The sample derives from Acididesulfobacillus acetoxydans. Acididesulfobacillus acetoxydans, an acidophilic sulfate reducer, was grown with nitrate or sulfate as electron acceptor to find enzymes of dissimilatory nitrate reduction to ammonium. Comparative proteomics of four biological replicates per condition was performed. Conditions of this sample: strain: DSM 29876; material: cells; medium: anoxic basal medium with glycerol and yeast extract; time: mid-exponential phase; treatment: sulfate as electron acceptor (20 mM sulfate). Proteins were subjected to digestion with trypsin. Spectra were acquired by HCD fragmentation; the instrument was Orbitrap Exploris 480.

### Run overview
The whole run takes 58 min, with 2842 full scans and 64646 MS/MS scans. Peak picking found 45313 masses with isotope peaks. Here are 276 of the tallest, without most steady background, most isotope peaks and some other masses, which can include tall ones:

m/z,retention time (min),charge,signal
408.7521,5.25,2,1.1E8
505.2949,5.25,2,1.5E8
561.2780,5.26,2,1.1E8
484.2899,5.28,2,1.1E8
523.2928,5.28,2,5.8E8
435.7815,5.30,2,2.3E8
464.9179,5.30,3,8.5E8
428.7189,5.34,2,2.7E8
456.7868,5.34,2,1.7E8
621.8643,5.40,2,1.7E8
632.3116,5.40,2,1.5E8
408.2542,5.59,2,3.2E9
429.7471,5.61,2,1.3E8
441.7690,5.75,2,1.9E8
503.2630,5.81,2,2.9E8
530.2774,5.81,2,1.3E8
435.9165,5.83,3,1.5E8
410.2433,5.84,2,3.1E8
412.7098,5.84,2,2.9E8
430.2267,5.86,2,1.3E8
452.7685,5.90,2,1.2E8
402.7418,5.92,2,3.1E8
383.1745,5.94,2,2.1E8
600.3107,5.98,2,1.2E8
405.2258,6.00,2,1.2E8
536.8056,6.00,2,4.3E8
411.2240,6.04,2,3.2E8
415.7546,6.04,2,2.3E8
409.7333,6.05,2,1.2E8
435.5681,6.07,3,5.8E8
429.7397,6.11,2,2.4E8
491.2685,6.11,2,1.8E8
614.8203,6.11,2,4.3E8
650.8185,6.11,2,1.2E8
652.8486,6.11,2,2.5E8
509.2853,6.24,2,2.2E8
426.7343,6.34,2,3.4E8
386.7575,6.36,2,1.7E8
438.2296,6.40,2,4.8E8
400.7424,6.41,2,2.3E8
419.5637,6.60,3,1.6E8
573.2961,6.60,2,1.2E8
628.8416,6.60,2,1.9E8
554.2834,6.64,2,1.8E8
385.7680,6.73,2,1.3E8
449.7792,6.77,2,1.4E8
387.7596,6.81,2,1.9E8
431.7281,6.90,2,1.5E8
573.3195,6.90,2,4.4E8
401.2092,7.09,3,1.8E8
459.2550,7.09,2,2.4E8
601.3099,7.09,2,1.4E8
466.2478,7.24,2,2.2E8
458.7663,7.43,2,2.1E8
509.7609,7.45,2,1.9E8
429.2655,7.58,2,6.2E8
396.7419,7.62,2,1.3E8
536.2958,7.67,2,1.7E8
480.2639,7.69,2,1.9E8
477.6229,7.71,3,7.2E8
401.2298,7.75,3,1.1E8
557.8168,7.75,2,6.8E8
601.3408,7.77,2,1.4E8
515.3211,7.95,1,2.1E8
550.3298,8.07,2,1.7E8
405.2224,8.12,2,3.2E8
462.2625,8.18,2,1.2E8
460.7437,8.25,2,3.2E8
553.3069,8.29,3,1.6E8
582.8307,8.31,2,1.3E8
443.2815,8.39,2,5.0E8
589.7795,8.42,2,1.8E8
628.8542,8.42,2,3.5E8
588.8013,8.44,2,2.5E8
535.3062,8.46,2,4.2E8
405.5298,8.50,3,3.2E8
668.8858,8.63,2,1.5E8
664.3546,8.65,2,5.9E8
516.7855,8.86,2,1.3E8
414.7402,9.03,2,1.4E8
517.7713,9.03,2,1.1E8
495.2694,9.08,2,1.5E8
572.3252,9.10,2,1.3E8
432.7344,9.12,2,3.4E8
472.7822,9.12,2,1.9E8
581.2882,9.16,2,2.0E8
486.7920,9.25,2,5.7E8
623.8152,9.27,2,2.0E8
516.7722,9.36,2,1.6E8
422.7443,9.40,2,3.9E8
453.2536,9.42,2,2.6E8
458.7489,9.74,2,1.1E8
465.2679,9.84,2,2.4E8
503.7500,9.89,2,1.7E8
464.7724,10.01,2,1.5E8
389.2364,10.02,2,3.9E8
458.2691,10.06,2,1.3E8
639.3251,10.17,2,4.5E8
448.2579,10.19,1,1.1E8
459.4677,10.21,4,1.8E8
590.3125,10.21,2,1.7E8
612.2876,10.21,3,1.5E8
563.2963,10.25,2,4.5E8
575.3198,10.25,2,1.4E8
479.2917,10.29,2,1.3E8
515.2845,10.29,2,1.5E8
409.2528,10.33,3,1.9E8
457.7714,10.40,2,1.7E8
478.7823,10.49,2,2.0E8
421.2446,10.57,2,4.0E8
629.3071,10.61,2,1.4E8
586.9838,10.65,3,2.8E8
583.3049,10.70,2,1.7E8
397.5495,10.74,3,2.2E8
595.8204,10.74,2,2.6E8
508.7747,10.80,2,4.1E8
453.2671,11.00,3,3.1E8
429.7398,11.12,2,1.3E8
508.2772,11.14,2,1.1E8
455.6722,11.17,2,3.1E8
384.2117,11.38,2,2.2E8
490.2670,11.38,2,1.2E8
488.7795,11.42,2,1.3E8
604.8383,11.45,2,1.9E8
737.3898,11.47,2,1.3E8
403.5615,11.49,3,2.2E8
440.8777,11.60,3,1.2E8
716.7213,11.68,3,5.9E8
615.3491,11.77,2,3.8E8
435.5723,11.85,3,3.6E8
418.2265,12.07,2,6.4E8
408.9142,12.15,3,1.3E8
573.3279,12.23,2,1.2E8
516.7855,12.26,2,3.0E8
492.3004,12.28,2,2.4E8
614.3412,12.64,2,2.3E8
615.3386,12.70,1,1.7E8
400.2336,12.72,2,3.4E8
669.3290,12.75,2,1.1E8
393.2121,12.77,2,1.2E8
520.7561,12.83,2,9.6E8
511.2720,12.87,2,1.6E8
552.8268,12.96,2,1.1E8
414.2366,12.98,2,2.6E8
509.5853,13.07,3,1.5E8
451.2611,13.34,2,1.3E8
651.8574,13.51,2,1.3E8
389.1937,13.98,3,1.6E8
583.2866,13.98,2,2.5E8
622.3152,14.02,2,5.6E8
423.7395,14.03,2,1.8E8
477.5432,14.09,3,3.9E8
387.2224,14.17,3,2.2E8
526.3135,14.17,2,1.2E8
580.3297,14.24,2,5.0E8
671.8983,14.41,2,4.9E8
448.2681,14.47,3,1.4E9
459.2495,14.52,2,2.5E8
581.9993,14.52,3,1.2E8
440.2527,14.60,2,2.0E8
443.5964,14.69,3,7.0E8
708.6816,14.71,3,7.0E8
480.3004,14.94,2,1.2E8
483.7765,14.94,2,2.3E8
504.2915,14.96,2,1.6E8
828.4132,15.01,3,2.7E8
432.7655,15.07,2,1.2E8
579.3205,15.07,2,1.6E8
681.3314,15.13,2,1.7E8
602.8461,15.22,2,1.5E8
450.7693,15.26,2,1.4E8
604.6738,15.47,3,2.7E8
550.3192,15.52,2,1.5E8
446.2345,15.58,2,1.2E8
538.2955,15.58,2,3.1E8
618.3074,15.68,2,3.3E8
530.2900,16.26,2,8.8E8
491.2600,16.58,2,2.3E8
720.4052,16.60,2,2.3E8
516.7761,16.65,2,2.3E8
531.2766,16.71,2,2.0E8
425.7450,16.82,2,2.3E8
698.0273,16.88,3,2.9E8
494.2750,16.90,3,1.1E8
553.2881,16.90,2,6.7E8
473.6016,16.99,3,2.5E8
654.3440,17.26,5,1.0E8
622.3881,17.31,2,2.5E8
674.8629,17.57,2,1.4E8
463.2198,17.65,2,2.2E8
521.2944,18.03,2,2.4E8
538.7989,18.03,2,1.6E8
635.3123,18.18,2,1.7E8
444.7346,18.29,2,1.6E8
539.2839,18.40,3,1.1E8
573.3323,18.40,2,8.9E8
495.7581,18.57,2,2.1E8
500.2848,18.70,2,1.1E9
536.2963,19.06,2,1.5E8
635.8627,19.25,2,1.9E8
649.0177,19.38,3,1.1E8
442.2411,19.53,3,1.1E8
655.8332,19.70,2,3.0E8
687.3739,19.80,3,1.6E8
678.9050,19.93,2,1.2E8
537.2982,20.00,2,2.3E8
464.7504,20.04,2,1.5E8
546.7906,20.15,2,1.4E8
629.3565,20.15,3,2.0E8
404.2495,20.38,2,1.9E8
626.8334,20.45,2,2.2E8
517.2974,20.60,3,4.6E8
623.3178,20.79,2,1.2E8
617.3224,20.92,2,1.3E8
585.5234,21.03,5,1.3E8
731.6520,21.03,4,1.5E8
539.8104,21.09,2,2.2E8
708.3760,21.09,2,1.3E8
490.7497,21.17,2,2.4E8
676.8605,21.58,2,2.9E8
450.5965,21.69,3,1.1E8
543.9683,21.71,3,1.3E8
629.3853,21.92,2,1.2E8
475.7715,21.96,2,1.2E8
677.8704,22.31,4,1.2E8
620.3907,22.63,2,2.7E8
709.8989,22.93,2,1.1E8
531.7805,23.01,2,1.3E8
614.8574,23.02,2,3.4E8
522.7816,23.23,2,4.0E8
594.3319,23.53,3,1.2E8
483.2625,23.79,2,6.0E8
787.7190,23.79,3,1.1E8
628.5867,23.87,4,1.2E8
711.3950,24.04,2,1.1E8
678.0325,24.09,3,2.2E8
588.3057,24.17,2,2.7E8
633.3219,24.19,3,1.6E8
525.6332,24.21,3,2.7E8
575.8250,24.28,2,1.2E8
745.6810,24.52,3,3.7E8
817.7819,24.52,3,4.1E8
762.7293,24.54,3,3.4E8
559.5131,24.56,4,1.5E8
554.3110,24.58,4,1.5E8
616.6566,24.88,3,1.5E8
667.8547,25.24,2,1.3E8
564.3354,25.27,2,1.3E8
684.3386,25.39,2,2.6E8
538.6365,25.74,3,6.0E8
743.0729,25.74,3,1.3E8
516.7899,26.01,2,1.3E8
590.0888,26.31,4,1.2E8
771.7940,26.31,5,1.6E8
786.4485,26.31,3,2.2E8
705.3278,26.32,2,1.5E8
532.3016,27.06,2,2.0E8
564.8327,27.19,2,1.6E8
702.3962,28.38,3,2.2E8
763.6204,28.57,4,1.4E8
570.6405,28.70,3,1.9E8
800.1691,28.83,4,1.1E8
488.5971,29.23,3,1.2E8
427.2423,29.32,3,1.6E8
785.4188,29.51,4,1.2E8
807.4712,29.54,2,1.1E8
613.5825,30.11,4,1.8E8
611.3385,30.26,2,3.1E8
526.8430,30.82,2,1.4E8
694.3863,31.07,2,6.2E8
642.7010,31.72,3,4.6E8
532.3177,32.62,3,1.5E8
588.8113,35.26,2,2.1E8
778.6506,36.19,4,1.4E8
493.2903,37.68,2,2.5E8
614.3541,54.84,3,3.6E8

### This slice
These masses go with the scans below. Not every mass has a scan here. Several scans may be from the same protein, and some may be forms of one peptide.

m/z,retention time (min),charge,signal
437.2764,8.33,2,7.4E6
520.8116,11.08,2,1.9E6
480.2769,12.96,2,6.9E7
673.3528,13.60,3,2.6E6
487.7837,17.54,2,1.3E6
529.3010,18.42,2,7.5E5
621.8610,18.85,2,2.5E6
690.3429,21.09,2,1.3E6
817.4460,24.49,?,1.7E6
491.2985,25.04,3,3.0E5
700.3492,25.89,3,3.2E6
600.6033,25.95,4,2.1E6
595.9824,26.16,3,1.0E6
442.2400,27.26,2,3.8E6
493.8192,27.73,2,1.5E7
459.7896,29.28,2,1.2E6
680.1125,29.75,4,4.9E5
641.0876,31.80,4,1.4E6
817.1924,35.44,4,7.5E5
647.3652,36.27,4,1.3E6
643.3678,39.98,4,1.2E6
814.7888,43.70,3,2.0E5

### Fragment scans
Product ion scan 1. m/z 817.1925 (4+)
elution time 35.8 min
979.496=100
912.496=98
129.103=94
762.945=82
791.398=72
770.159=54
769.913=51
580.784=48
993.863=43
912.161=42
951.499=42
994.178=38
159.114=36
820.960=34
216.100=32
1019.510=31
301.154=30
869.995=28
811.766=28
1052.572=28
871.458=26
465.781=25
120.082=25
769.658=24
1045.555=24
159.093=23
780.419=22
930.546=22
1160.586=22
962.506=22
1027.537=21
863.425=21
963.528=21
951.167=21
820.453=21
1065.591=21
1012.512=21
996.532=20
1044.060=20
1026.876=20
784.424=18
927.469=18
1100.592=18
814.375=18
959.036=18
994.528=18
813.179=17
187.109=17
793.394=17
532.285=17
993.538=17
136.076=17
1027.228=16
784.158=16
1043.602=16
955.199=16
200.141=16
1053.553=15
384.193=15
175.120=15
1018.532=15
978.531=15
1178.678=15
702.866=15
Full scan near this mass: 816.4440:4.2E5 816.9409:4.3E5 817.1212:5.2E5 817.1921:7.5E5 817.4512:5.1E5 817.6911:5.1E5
Match: unidentified

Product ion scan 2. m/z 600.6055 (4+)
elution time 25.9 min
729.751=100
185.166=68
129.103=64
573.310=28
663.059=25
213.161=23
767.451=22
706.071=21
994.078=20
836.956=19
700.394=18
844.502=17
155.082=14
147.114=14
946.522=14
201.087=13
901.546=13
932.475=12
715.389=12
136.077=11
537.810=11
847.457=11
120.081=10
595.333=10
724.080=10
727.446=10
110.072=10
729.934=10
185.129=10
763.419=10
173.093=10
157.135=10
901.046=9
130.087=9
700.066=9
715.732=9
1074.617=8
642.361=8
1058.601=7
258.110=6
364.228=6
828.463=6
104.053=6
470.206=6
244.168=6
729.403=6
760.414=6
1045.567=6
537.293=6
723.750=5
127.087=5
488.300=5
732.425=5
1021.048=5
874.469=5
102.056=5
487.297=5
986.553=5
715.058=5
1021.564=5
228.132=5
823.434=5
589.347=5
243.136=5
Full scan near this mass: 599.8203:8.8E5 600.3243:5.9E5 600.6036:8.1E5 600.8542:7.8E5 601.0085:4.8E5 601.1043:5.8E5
Match: VLAEGELTKALTVKVDKVSEAAK [firm]
Source protein: Large ribosomal subunit protein uL15 (rplO, A0A8S0X3J8)
Annotation:
  102.056 imm E
  129.103 y1-H2O
  130.087 y1-NH3
  147.114 y1
  157.135 int. LA-CO
  173.093 int. AE-CO
  185.129 int. LA
  185.166 a2
  201.087 int. AE
  213.161 b2
  243.136 int. EL
  258.110 int. AEG
  537.810 y10++
  663.059 y19+++
  706.071 y20+++
  727.446 b14++
  729.751 y21+++
  729.934 y14++
  732.425 y7
  767.451 y22+++
  844.502 y16++
  847.457 y8
  901.046 y17++
  901.546 y17++ iso1
  946.522 y9
  994.078 y19++
  1058.601 y20++
  1074.617 y10

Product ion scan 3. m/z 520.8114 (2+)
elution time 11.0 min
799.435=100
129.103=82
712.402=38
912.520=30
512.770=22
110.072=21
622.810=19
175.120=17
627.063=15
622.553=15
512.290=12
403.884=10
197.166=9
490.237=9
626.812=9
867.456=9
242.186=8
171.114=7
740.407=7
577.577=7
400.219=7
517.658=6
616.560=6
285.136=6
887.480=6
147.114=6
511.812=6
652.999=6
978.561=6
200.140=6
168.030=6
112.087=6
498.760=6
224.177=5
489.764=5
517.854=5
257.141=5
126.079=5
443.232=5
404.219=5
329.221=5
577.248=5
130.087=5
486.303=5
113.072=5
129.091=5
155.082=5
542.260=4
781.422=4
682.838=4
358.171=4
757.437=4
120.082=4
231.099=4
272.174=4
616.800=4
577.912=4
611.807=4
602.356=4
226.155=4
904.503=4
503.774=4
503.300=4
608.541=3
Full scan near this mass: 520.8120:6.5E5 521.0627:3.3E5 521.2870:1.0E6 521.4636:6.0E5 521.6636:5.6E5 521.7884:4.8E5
Match: KISPETLPR [firm]
Source protein: Cytidylyltransferase (DEACI_2066, A0A8S0WI83)
Annotation:
  112.087 imm R-NH3
  175.120 y1
  224.177 b2-H2O
  242.186 b2
  272.174 y2
  329.221 b3
  400.219 y7++
  486.303 y4
  712.402 y6
  781.422 y7-H2O
  799.435 y7
  912.520 y8

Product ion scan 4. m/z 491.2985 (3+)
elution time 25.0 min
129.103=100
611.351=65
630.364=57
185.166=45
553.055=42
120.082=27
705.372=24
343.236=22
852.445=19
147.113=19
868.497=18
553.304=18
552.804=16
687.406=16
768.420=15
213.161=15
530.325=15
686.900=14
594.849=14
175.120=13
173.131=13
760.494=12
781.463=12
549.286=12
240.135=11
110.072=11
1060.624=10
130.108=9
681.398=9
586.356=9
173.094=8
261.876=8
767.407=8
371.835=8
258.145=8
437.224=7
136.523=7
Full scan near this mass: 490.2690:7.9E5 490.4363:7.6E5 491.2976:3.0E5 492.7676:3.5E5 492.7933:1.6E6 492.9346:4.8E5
Compared with scan 2, the neutral mass is about 927.52 Da lighter. Recurring here: that scan's b2 and y1. Shifted by that mass, divided by the ion's charge: that scan's y19++ to 530.325 (y10++ here), y20++ to 594.849 (y11++ here).
Match: VLAEGELTKALTVK [good]
Source protein: Large ribosomal subunit protein uL15 (rplO, A0A8S0X3J8)
Annotation:
  129.103 y1-H2O
  130.108 y1-H2O iso1
  147.113 y1
  185.166 a2
  213.161 b2
  343.236 int. LTK
  530.325 y10++
  594.849 y11++
  630.364 y12++
  686.900 y13++
  687.406 y13++ iso1
  760.494 y7

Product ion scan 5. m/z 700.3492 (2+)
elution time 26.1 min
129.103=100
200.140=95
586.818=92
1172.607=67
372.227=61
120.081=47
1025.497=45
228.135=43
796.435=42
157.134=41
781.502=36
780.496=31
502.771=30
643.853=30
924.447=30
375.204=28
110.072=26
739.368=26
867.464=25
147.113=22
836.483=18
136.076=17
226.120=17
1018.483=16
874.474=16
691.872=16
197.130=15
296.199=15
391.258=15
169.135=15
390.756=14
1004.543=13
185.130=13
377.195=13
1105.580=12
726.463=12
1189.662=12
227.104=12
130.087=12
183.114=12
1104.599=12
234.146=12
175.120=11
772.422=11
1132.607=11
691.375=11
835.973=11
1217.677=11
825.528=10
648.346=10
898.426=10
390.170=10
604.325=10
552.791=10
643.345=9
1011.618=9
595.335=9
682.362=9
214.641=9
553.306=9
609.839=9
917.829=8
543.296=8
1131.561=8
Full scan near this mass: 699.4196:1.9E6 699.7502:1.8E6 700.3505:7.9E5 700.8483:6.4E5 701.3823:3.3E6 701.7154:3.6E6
Match: NLFTGQGGDYLSK [firm]
Source protein: DUF2922 domain-containing protein (DEACI_2073, A0A8S0Y4R5)
Annotation:
  120.081 imm F
  129.103 y1-H2O
  130.087 y1-NH3
  136.076 imm Y
  147.113 y1
  200.140 a2
  228.135 b2
  234.146 y2
  375.204 b3
  739.368 y7
  924.447 y9
  1025.497 y10

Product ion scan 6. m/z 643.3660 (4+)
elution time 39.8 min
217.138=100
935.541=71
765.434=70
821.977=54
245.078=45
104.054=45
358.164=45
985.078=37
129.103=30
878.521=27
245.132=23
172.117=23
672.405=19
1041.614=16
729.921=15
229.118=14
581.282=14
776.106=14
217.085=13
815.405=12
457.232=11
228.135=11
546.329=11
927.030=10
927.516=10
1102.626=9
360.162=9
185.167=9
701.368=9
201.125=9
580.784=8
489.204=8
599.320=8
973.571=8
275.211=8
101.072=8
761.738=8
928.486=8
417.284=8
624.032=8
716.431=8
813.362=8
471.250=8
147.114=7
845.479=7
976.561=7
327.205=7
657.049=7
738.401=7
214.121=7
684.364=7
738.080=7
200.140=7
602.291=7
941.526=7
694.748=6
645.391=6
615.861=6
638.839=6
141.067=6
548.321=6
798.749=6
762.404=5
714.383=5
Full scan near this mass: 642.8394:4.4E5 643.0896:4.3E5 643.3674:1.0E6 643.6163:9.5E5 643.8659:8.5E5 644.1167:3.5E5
Match: MLDELVNLIADLKEKEAVEAAKK [firm]
Source protein: Cobalamin (Vitamin B12)-binding domain protein (DEACI_1424, A0A8S0WX69)
Annotation:
  104.054 imm M
  129.103 y1-H2O
  147.114 y1
  200.140 int. AK
  201.125 int. LD-CO
  214.121 int. VN
  217.085 int. DE-CO
  217.138 a2
  228.135 int. NL
  229.118 int. LD
  245.078 int. DE
  245.132 b2
  275.211 y2
  327.205 int. LVN
  358.164 int. LDE
  360.162 b3
  417.284 y4
  457.232 int. DELV
  471.250 int. LDEL
  489.204 b4
  546.329 y5
  548.321 y15+++
  602.291 b5
  615.861 y11++
  624.032 y17+++
  645.391 y6
  657.049 y18+++
  672.405 y12++
  694.748 y19+++
  701.368 b6
  716.431 y7
  729.921 y13++
  765.434 y14++
  776.106 y21+++
  815.405 b7
  821.977 y15++
  845.479 y8
  878.521 y16++
  927.030 y17-NH3++
  928.486 b8
  935.541 y17++
  973.571 y9
  976.561 y18-NH3++
  985.078 y18++
  1041.614 y19++
  1102.626 y10

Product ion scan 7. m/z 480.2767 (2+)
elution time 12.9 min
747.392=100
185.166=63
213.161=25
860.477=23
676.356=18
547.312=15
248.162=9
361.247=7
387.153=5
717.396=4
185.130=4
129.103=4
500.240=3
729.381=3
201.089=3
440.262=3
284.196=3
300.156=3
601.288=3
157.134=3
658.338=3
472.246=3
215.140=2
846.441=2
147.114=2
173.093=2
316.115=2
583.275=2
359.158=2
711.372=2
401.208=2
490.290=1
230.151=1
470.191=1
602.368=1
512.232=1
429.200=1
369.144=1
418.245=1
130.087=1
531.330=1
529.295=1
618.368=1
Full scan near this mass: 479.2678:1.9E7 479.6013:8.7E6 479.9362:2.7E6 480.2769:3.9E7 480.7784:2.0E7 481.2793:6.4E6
Compared with scan 4, this peptide measures about 512.33 Da lighter. The peaks in common include that scan's b2 and y1. Shifted by that mass: scan 4's y7 to 248.162 (y2 here).
Match: VLAEGELTK [firm]
Source protein: Large ribosomal subunit protein uL15 (rplO, A0A8S0X3J8)
Annotation:
  129.103 y1-H2O
  130.087 y1-NH3
  147.114 y1
  157.134 int. LA-CO
  173.093 int. AE-CO
  185.130 int. LA
  185.166 a2
  201.089 int. AE
  213.161 b2
  215.140 int. LT
  230.151 y2-H2O
  248.162 y2
  284.196 b3
  300.156 int. GEL
  316.115 int. EGE
  361.247 y3
  387.153 int. AEGE
  401.208 int. GELT
  490.290 y4
  547.312 y5
  658.338 y6-H2O
  676.356 y6
  729.381 y7-H2O
  747.392 y7
  860.477 y8
Likely interfering peptide: IEDALAATR, 2+, precursor 480.26. Ions: y4 418.245, b4 429.200, y5 531.330, y6 602.368, y7 717.396, y8 846.441

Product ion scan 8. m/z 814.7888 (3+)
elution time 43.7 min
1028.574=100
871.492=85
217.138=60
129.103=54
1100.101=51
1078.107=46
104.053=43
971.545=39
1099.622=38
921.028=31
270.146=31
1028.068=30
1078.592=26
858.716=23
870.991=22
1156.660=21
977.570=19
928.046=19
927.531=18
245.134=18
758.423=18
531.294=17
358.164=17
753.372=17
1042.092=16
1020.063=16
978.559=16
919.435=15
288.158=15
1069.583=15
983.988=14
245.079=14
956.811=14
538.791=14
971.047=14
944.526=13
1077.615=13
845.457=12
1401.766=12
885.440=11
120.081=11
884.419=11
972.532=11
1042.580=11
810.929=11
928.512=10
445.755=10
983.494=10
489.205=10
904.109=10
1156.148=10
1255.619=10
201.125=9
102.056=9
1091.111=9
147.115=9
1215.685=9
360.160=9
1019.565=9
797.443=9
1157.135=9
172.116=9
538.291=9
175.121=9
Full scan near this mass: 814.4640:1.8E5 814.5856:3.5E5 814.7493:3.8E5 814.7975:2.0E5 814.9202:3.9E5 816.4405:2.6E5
Compared with scan 6, the neutral mass is about 128.09 Da lighter. Shared peaks include that scan's b2, b3, b4 and y1. Shifted by that mass, divided by the ion's charge: scan 6's y17++ to 871.492 (y16++ here), y18++ to 921.028 (y17++ here), y19++ to 977.570 (y18++ here).
Match: MLDELVNLIADLKEKEAVEAAK [good]; else SSLVNSLLGEERVIVSNIPGTTR with an M+1 precursor [speculative]
Source protein: Cobalamin (Vitamin B12)-binding domain protein (DEACI_1424, A0A8S0WX69)
Annotation for the first candidate:
  102.056 imm E
  104.053 imm M
  129.103 y1-H2O
  147.115 y1
  201.125 y2-NH3
  217.138 a2
  245.134 b2
  358.164 int. LDE
  360.160 b3
  489.205 b4
  871.492 y16++
  921.028 y17++
  977.570 y18++
  1042.092 y19++
  1156.148 y21++
  1156.660 y21++ iso1
  1401.766 y13

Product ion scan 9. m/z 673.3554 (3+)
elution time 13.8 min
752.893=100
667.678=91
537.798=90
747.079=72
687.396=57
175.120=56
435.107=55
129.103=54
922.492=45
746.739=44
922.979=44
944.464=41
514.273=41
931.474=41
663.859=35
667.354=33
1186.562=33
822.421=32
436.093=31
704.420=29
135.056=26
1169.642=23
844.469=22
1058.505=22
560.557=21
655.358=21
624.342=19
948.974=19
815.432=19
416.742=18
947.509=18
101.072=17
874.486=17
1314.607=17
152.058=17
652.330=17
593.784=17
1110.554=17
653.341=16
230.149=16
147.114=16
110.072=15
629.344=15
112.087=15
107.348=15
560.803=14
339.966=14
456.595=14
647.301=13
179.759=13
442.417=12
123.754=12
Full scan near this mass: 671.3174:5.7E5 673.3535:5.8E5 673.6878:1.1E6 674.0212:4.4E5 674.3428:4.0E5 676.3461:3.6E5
Match: SGGGVRPGFEGGQQPLYRR [good]
Source protein: Large ribosomal subunit protein uL15 (rplO, A0A8S0X3J8)
Annotation:
  101.072 imm Q
  112.087 imm R-NH3
  175.120 y1
  416.742 y6++
  514.273 b6
  537.798 y9++
  593.784 b13++
  667.354 precursor-H2O+++
  667.678 precursor-NH3+++
  687.396 y5-NH3
  704.420 y5
  752.893 y13++
  815.432 b9
  822.421 y14-NH3++
  944.464 b10
  1058.505 b12
  1186.562 b13
  1314.607 b14

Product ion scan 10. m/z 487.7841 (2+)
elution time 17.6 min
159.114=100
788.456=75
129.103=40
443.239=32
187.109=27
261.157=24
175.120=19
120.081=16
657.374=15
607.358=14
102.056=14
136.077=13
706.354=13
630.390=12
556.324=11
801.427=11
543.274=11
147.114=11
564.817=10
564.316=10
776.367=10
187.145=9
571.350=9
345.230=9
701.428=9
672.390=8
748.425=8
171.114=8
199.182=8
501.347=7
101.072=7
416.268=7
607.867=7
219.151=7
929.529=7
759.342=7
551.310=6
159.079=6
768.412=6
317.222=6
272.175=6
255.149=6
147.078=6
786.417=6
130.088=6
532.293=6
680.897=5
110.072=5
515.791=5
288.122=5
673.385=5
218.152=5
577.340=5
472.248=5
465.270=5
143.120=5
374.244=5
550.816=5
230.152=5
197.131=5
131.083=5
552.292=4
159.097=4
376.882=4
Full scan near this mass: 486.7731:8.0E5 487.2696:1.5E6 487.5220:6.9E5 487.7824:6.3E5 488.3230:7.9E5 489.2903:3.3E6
Match: SVSAELAAVK [firm]
Source protein: Cytidylyltransferase (DEACI_2066, A0A8S0WI83)
Annotation:
  102.056 imm E
  129.103 y1-H2O
  130.088 y1-NH3
  147.114 y1
  159.114 a2
  187.109 b2
  288.122 int. SAE
  317.222 y3
  501.347 y5
  630.390 y6
  701.428 y7
  788.456 y8
Likely interfering peptide: TKALYVETIGNPR, 3+, precursor 487.94. Ions: y1 175.120, b2 230.152, y2 272.175, y4 443.239, y5 556.324, b5 577.340, y6 657.374, y7 786.417

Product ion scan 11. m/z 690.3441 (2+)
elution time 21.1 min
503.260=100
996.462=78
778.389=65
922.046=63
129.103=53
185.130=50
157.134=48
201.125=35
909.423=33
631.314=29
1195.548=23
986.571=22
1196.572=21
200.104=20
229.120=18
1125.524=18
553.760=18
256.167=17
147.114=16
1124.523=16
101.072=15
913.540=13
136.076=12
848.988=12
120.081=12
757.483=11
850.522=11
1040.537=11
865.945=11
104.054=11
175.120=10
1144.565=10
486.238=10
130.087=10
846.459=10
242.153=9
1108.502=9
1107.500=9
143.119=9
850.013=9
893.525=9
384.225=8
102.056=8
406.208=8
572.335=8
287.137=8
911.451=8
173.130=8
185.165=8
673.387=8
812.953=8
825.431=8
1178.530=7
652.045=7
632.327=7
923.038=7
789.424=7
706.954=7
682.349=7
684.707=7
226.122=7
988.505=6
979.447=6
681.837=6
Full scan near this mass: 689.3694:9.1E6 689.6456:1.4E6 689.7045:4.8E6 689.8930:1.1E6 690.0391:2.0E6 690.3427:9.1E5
Match: ALAQSMFQPSGSR [firm]
Source protein: Methyltransferase domain protein (DEACI_1612, A0A8S0W7N2)
Annotation:
  101.072 imm Q
  104.054 imm M
  120.081 imm F
  157.134 a2
  175.120 y1
  185.130 b2
  200.104 int. AQ
  226.122 int. QP
  256.167 b3
  287.137 int. AQS
  384.225 b4
  406.208 y4
  486.238 y5-NH3
  503.260 y5
  553.760 y10-H2O++
  631.314 y6
  681.837 precursor-NH3++
  778.389 y7
  909.423 y8
  996.462 y9
  1107.500 y10-NH3
  1108.502 y10-NH3 iso1
  1124.523 y10
  1125.524 y10 iso1
  1178.530 y11-NH3
  1195.548 y11

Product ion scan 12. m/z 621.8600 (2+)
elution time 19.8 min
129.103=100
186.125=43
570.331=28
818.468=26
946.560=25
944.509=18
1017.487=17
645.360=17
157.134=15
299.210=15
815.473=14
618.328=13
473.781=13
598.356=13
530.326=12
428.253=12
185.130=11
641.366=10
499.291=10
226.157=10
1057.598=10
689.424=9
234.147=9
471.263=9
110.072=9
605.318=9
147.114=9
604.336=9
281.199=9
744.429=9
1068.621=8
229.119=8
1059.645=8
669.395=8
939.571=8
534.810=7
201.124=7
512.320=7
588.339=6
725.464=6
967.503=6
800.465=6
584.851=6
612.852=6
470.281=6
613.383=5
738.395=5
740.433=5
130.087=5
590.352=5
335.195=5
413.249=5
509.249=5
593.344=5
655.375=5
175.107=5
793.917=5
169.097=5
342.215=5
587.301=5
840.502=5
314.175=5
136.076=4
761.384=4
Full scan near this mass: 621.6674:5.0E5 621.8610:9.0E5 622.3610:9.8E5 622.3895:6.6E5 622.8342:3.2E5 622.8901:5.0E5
Match: GKIEAVGGKVEVG [firm]
Source protein: Large ribosomal subunit protein uL15 (rplO, A0A8S0X3J8)
Annotation:
  169.097 b2-NH3
  175.107 y2
  186.125 b2
  281.199 b3-H2O
  299.210 b3
  314.175 y7-H2O++
  342.215 int. VGGK
  428.253 b4
  470.281 b10++
  499.291 b5
  534.810 b11++
  570.331 y6-H2O
  588.339 y6
  593.344 y12++
  598.356 b6
  612.852 precursor-H2O++
  645.360 y7
  655.375 b7
  744.429 y8
  815.473 y9
  840.502 b9
  939.571 b10
  944.509 y10
  1057.598 y11
  1068.621 b11
Likely interfering peptide: AIIKEVALATSK, 2+, precursor 622.39. Ions: y1 147.114, b2 185.130, y2 234.147, y3 335.195, y6 590.352, y7 689.424, b7 725.464, y8 818.468, y9 946.560, y10 1059.645

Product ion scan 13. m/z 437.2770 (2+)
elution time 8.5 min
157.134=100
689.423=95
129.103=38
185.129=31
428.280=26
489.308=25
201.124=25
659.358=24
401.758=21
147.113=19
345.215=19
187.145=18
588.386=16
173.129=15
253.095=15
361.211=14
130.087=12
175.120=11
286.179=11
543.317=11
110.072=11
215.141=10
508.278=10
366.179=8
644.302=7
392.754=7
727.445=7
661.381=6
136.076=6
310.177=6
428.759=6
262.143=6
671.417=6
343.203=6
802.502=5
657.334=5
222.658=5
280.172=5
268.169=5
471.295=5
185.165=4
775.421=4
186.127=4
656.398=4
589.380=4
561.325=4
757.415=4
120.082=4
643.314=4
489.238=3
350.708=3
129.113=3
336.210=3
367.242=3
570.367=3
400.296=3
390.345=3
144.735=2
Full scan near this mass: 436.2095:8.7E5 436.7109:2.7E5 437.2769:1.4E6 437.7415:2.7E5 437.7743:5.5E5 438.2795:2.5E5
Match: ALTVKVDK [firm]
Source protein: Large ribosomal subunit protein uL15 (rplO, A0A8S0X3J8)
Annotation:
  129.103 y1-H2O
  130.087 y1-NH3
  147.113 y1
  157.134 a2
  173.129 int. TV-CO
  185.129 b2
  187.145 int. LT-CO
  201.124 int. TV
  215.141 int. LT
  262.143 y2
  268.169 b3-H2O
  286.179 b3
  336.210 y6-H2O++
  343.203 y3-H2O
  345.215 y6++
  361.211 y3
  367.242 b4-H2O
  392.754 y7-H2O++
  401.758 y7++
  428.759 precursor-NH3++
  471.295 y4-H2O
  489.308 y4
  570.367 y5-H2O
  588.386 y5
  671.417 y6-H2O
  689.423 y6
  727.445 b7
  802.502 y7

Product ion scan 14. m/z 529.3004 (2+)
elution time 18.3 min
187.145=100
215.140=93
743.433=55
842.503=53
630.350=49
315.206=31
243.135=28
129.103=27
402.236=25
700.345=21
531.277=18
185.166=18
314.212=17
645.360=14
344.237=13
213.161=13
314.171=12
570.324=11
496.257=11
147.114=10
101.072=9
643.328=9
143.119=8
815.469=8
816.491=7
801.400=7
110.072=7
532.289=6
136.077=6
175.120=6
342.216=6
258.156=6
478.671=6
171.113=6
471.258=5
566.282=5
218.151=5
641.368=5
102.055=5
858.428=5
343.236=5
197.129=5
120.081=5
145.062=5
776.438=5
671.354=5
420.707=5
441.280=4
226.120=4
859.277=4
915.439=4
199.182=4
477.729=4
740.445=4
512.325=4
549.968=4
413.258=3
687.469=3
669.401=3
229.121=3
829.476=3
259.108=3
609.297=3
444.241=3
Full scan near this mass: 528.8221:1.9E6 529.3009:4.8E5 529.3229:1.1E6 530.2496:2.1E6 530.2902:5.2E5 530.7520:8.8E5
Relative to scan 12, the neutral mass is about 185.12 Da lighter. Shared peaks include that scan's y7 and y9. Moved by the same mass: that scan's b4 to 243.135 (b2 here), b5 to 314.171 (b3 here).
Match: IEAVGGKVEVG [good]
Source protein: Large ribosomal subunit protein uL15 (rplO, A0A8S0X3J8)
Annotation:
  102.055 imm E
  215.140 a2
  243.135 b2
  314.171 b3
  570.324 y6-H2O
  645.360 y7
  815.469 y9

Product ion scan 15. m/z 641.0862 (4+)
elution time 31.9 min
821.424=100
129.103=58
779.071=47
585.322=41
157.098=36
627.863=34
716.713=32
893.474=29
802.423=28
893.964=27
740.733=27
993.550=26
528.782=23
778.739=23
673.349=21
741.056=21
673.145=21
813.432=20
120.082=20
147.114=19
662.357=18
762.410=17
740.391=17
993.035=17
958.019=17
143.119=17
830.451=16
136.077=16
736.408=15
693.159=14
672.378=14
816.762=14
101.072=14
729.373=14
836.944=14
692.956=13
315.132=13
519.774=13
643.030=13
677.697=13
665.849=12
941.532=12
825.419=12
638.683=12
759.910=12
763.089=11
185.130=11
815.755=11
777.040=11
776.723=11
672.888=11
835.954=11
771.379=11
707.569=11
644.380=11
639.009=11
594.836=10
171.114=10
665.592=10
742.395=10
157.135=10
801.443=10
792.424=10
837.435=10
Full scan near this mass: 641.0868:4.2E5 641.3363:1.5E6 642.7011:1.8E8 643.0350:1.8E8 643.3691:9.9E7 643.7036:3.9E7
Match: VGADAYAKDAQQGVELARQWSAVK [firm]
Source protein: Cobalamin (Vitamin B12)-binding domain protein (DEACI_1424, A0A8S0WX69)
Annotation:
  101.072 imm Q
  129.103 a2
  136.077 imm Y
  147.114 y1
  157.098 b2
  315.132 int. DAQ
  585.322 y10-H2O++
  638.683 y17+++
  662.357 y18+++
  672.378 y12++
  716.713 y19+++
  736.408 y13++
  740.391 y20+++
  778.739 y21+++
  779.071 y21+++ iso1
  802.423 y22+++
  821.424 y23+++
  835.954 y15++
  893.474 y16++
  993.035 y18++

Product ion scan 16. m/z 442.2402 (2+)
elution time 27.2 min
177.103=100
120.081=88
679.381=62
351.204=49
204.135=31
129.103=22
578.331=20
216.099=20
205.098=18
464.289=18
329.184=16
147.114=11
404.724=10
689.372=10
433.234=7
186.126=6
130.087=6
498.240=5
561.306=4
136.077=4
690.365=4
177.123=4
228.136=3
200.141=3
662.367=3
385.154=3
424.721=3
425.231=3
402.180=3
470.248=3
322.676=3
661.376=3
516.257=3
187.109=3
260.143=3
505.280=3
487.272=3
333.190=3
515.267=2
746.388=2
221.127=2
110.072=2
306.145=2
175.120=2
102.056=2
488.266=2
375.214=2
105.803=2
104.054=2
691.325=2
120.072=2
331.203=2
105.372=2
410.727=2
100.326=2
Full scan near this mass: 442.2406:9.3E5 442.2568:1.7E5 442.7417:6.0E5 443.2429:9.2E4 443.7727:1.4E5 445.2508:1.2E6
Match: GFTNIFGK [firm]
Source protein: Large ribosomal subunit protein uL15 (rplO, A0A8S0X3J8)
Annotation:
  120.081 imm F
  129.103 y1-H2O
  130.087 y1-NH3
  147.114 y1
  177.103 a2
  186.126 y2-H2O
  187.109 y2-NH3
  200.141 int. NI-CO
  204.135 y2
  205.098 b2
  216.099 int. TN
  228.136 int. NI
  306.145 b3
  329.184 int. TNI
  351.204 y3
  402.180 b4-H2O
  404.724 y7-H2O++
  433.234 precursor-H2O++
  464.289 y4
  515.267 b5-H2O
  561.306 y5-NH3
  578.331 y5
  661.376 y6-H2O
  679.381 y6

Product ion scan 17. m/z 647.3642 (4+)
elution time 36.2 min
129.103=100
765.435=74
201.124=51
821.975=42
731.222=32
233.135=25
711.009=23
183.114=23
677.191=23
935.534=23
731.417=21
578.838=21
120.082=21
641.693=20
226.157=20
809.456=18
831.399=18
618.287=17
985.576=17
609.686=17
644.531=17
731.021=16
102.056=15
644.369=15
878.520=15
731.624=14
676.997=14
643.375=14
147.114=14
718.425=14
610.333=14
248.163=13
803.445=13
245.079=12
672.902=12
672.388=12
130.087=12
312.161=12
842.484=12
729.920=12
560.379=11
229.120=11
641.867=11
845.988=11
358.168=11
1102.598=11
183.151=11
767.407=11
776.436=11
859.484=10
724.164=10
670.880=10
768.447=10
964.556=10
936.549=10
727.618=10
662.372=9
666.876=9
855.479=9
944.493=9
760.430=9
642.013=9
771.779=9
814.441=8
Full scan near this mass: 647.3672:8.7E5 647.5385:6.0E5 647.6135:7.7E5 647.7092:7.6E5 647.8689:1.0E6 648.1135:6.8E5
Relative to scan 6, the neutral mass is about 15.99 Da heavier. Shared peaks include scan 6's y1, y13++, y14++, y15++, y16++ and y17++. Shifted by that mass: scan 6's b5 to 618.287, b7 to 831.399, b8 to 944.493.
Match: M[Oxidation]LDELVNLIADLKEKEAVEAAKK [good]
Source protein: Cobalamin (Vitamin B12)-binding domain protein (DEACI_1424, A0A8S0WX69)
Annotation:
  102.056 imm E
  129.103 y1-H2O
  130.087 y1-NH3
  147.114 y1
  233.135 a2
  618.287 b5
  672.388 y12++
  729.920 y13++
  765.435 y14++
  821.975 y15++
  831.399 b7
  878.520 y16++
  935.534 y17++
  944.493 b8
  1102.598 y10

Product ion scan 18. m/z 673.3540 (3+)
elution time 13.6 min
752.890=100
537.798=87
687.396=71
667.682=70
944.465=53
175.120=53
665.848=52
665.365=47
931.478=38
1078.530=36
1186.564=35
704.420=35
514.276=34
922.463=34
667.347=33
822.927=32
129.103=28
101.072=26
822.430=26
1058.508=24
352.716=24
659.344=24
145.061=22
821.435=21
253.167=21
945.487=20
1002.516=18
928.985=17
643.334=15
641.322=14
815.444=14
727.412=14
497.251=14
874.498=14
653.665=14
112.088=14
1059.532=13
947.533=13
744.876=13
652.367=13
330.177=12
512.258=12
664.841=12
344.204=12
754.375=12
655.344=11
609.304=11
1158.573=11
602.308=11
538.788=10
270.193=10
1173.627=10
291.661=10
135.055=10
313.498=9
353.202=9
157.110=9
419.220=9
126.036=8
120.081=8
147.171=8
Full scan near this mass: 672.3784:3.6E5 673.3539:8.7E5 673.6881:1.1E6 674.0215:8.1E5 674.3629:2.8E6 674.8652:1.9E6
The same precursor as scan 9 and at about the same time. The peaks in common include scan 9's b6, b10, b12, b13, y1, y5, y9++ and y13++.
Match: SGGGVRPGFEGGQQPLYRR [good]
Source protein: Large ribosomal subunit protein uL15 (rplO, A0A8S0X3J8)
Annotation:
  101.072 imm Q
  112.088 imm R-NH3
  120.081 imm F
  145.061 b2
  157.110 y1-H2O
  175.120 y1
  344.204 y5-NH3++
  352.716 y5++
  497.251 b6-NH3
  514.276 b6
  537.798 y9++
  667.347 precursor-H2O+++
  667.682 precursor-NH3+++
  687.396 y5-NH3
  704.420 y5
  752.890 y13++
  754.375 b16-NH3++
  822.430 y14-NH3++
  822.927 y14-NH3++ iso1
  922.463 b18++
  928.985 y17-NH3++
  944.465 b10
  1058.508 b12
  1158.573 a13
  1186.564 b13

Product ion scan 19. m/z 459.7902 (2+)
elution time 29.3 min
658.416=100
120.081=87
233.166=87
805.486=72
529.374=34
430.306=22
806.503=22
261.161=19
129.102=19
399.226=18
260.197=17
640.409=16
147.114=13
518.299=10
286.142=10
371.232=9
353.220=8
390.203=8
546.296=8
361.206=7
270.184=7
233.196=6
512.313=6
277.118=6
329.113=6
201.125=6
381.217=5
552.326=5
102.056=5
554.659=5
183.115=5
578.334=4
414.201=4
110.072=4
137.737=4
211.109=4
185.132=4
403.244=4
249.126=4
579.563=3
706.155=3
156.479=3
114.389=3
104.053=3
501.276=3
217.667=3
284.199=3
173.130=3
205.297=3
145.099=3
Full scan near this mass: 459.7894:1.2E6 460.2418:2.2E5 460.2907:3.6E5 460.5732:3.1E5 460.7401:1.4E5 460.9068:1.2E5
Match: LFEVGLIK [firm]
Source protein: Large ribosomal subunit protein uL15 (rplO, A0A8S0X3J8)
Annotation:
  102.056 imm E
  120.081 imm F
  129.102 y1-H2O
  147.114 y1
  233.166 a2
  249.126 int. FE-CO
  260.197 y2
  261.161 b2
  270.184 int. VGL
  277.118 int. FE
  284.199 int. GLI
  286.142 int. EVG
  390.203 b3
  399.226 int. EVGL
  403.244 y7++
  430.306 y4
  518.299 a5
  529.374 y5
  546.296 b5
  640.409 y6-H2O
  658.416 y6
  805.486 y7

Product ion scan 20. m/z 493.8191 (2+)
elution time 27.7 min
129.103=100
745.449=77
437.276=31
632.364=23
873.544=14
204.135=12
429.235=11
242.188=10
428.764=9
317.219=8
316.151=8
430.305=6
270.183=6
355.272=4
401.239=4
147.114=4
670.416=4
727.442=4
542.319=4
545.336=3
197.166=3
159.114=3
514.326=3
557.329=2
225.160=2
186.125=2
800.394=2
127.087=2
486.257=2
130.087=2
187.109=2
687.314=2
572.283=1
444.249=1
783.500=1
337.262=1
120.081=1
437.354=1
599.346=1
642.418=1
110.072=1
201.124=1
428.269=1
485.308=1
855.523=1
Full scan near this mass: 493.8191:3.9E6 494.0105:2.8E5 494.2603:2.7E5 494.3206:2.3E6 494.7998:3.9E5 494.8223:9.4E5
Match: IKLSDLLGK [firm]
Source protein: Cro/C1-type HTH DNA-binding domain protein (DEACI_0320, A0A8S0Y3V2)
Annotation:
  129.103 y1-H2O
  130.087 y1-NH3
  147.114 y1
  186.125 y2-H2O
  187.109 y2-NH3
  201.124 int. LS
  204.135 y2
  225.160 b2-NH3
  242.188 b2
  316.151 int. LSD
  317.219 y3
  337.262 b3-H2O
  355.272 b3
  428.269 y8-H2O++
  428.764 y8-NH3++
  429.235 int. LSDL
  430.305 y4
  437.276 y8++
  444.249 int. KLSD
  485.308 precursor-NH3++
  545.336 y5
  557.329 b5
  632.364 y6
  642.418 a6
  670.416 b6
  727.442 y7-H2O
  745.449 y7
  783.500 b7
  873.544 y8

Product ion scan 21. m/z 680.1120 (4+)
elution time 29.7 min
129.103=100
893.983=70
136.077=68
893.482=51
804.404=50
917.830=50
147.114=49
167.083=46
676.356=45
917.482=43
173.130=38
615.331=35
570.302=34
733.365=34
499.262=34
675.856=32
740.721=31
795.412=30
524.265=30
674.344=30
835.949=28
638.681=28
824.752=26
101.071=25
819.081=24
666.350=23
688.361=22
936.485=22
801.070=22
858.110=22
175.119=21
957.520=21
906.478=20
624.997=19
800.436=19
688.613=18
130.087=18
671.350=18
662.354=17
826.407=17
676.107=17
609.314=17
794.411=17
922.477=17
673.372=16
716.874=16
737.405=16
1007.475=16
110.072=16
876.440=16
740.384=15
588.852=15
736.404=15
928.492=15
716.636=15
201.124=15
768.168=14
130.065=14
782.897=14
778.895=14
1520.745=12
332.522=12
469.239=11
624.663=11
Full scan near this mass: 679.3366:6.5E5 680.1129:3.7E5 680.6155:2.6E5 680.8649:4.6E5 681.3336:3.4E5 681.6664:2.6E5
Compared with scan 15, this peptide measures about 156.10 Da heavier. Shared peaks include that scan's y1, y13++, y15++, y16++, y17+++, y18+++ and y20+++.
Match: RVGADAYAKDAQQGVELARQWSAVK [firm]
Source protein: Cobalamin (Vitamin B12)-binding domain protein (DEACI_1424, A0A8S0WX69)
Annotation:
  101.071 imm Q
  129.103 y1-H2O
  130.087 y1-NH3
  136.077 imm Y
  147.114 y1
  499.262 b5
  524.265 b10++
  570.302 b6
  638.681 y17+++
  662.354 y18+++
  675.856 precursor-NH3++++
  676.107 precursor-NH3++++ iso1
  676.356 precursor-NH3++++ iso2
  733.365 b7
  736.404 y13++
  740.384 y20+++
  740.721 y20+++ iso1
  800.436 y14++
  801.070 b22+++
  804.404 b8
  824.752 b23+++
  835.949 y15++
  893.482 y16++
  893.983 y16++ iso1
  906.478 precursor+++
  922.477 b18++
  928.492 y8-NH3
  957.520 y17++

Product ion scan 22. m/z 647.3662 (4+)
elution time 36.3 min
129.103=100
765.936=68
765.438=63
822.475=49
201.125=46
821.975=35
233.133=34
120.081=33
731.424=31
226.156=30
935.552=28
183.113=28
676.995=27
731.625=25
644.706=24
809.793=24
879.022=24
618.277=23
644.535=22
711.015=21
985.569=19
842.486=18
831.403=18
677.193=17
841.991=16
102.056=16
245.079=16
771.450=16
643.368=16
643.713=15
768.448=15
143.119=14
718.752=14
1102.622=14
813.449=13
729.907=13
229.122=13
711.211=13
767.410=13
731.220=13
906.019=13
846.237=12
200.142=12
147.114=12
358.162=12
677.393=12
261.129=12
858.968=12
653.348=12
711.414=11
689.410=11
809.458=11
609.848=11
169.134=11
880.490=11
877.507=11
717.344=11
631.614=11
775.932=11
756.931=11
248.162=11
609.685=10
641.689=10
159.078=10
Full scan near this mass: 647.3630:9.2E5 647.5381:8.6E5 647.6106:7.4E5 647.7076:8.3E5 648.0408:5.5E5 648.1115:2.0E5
Same precursor as scan 17 and at about the same time. The peaks in common include that scan's b5, b7, y1, y10, y13++, y14++, y15++ and y17++.
Match: M[Oxidation]LDELVNLIADLKEKEAVEAAKK [good]
Source protein: Cobalamin (Vitamin B12)-binding domain protein (DEACI_1424, A0A8S0WX69)
Annotation:
  102.056 imm E
  129.103 y1-H2O
  147.114 y1
  233.133 a2
  261.129 b2
  358.162 int. LDE
  618.277 b5
  717.344 b6
  729.907 y13++
  756.931 y14-NH3++
  765.438 y14++
  765.936 y14++ iso1
  813.449 y15-NH3++
  821.975 y15++
  822.475 y15++ iso1
  831.403 b7
  880.490 b8-CH4SO
  935.552 y17++
  1102.622 y10

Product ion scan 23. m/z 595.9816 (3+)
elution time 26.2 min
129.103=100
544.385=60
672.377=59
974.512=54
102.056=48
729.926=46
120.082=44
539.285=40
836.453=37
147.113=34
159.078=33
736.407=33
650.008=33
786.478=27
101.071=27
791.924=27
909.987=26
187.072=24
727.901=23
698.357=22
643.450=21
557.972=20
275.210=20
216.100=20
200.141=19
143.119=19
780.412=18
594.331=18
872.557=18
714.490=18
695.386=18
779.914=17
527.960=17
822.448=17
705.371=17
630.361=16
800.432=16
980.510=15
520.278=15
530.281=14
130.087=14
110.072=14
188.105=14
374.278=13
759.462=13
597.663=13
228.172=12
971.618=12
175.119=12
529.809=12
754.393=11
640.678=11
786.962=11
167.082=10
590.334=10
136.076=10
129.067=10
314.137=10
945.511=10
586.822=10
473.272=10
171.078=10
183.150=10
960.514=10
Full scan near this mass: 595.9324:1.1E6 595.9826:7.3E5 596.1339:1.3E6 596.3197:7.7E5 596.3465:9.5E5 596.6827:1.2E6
Compared with scan 15, the neutral mass is about 775.39 Da lighter. Recurring here: scan 15's y1, y12++ and y13++.
Match: DAQQGVELARQWSAVK [firm]
Source protein: Cobalamin (Vitamin B12)-binding domain protein (DEACI_1424, A0A8S0WX69)
Annotation:
  101.071 imm Q
  102.056 imm E
  129.103 y1-H2O
  130.087 y1-NH3
  147.113 y1
  159.078 a2
  187.072 b2
  228.172 y2-H2O
  473.272 y8++
  529.809 y9++
  590.334 y5
  594.331 y10++
  672.377 y12++
  727.901 y13-NH3++
  736.407 y13++
  791.924 y14-NH3++
  800.432 y14++

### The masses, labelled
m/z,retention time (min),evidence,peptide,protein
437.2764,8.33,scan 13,ALTVKVDK,rplO
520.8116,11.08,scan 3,KISPETLPR,Cytidylyltransferase (A0A8S0WI83)
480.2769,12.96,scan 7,VLAEGELTK,rplO
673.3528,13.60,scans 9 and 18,SGGGVRPGFEGGQQPLYRR,rplO
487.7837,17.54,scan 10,SVSAELAAVK,Cytidylyltransferase (A0A8S0WI83)
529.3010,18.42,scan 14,IEAVGGKVEVG,rplO
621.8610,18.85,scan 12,GKIEAVGGKVEVG,rplO
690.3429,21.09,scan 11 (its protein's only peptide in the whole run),ALAQSMFQPSGSR,Methyltransferase domain protein (A0A8S0W7N2) (rests on one peptide)
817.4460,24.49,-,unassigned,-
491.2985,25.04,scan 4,VLAEGELTKALTVK,rplO
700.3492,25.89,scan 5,NLFTGQGGDYLSK,DUF2922 domain-containing protein (A0A8S0Y4R5)
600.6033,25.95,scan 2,VLAEGELTKALTVKVDKVSEAAK,rplO
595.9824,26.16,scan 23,DAQQGVELARQWSAVK,Cobalamin (Vitamin B12)-binding domain protein (A0A8S0WX69)
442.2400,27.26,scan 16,GFTNIFGK,rplO
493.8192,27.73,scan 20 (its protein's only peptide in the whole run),IKLSDLLGK,Cro/C1-type HTH DNA-binding domain protein (A0A8S0Y3V2) (rests on one peptide)
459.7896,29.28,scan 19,LFEVGLIK,rplO
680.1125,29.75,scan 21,RVGADAYAKDAQQGVELARQWSAVK,Cobalamin (Vitamin B12)-binding domain protein (A0A8S0WX69)
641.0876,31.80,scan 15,VGADAYAKDAQQGVELARQWSAVK,Cobalamin (Vitamin B12)-binding domain protein (A0A8S0WX69)
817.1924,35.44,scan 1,unassigned,-
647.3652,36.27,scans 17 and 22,M[Oxidation]LDELVNLIADLKEKEAVEAAKK,Cobalamin (Vitamin B12)-binding domain protein (A0A8S0WX69)
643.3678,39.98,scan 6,MLDELVNLIADLKEKEAVEAAKK,Cobalamin (Vitamin B12)-binding domain protein (A0A8S0WX69)
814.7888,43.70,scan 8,MLDELVNLIADLKEKEAVEAAK,Cobalamin (Vitamin B12)-binding domain protein (A0A8S0WX69)

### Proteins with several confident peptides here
- Scans 2, 4, 7, 9, 12, 13, 14, 16, 18 and 19: 9 peptides of Large ribosomal subunit protein uL15 (rplO, A0A8S0X3J8). These scans cover residues 42-60, 65-72, 97-104 and 112-147 of its 147 residues.
- Scans 3 and 10: 2 peptides of Cytidylyltransferase (DEACI_2066, A0A8S0WI83). These scans cover residues 148-157 and 279-287 of its 289 residues.
- Scans 6, 8, 15, 17, 21, 22 and 23: 5 peptides of Cobalamin (Vitamin B12)-binding domain protein (DEACI_1424, A0A8S0WX69). These scans cover residues 1-23 and 187-211 of its 211 residues.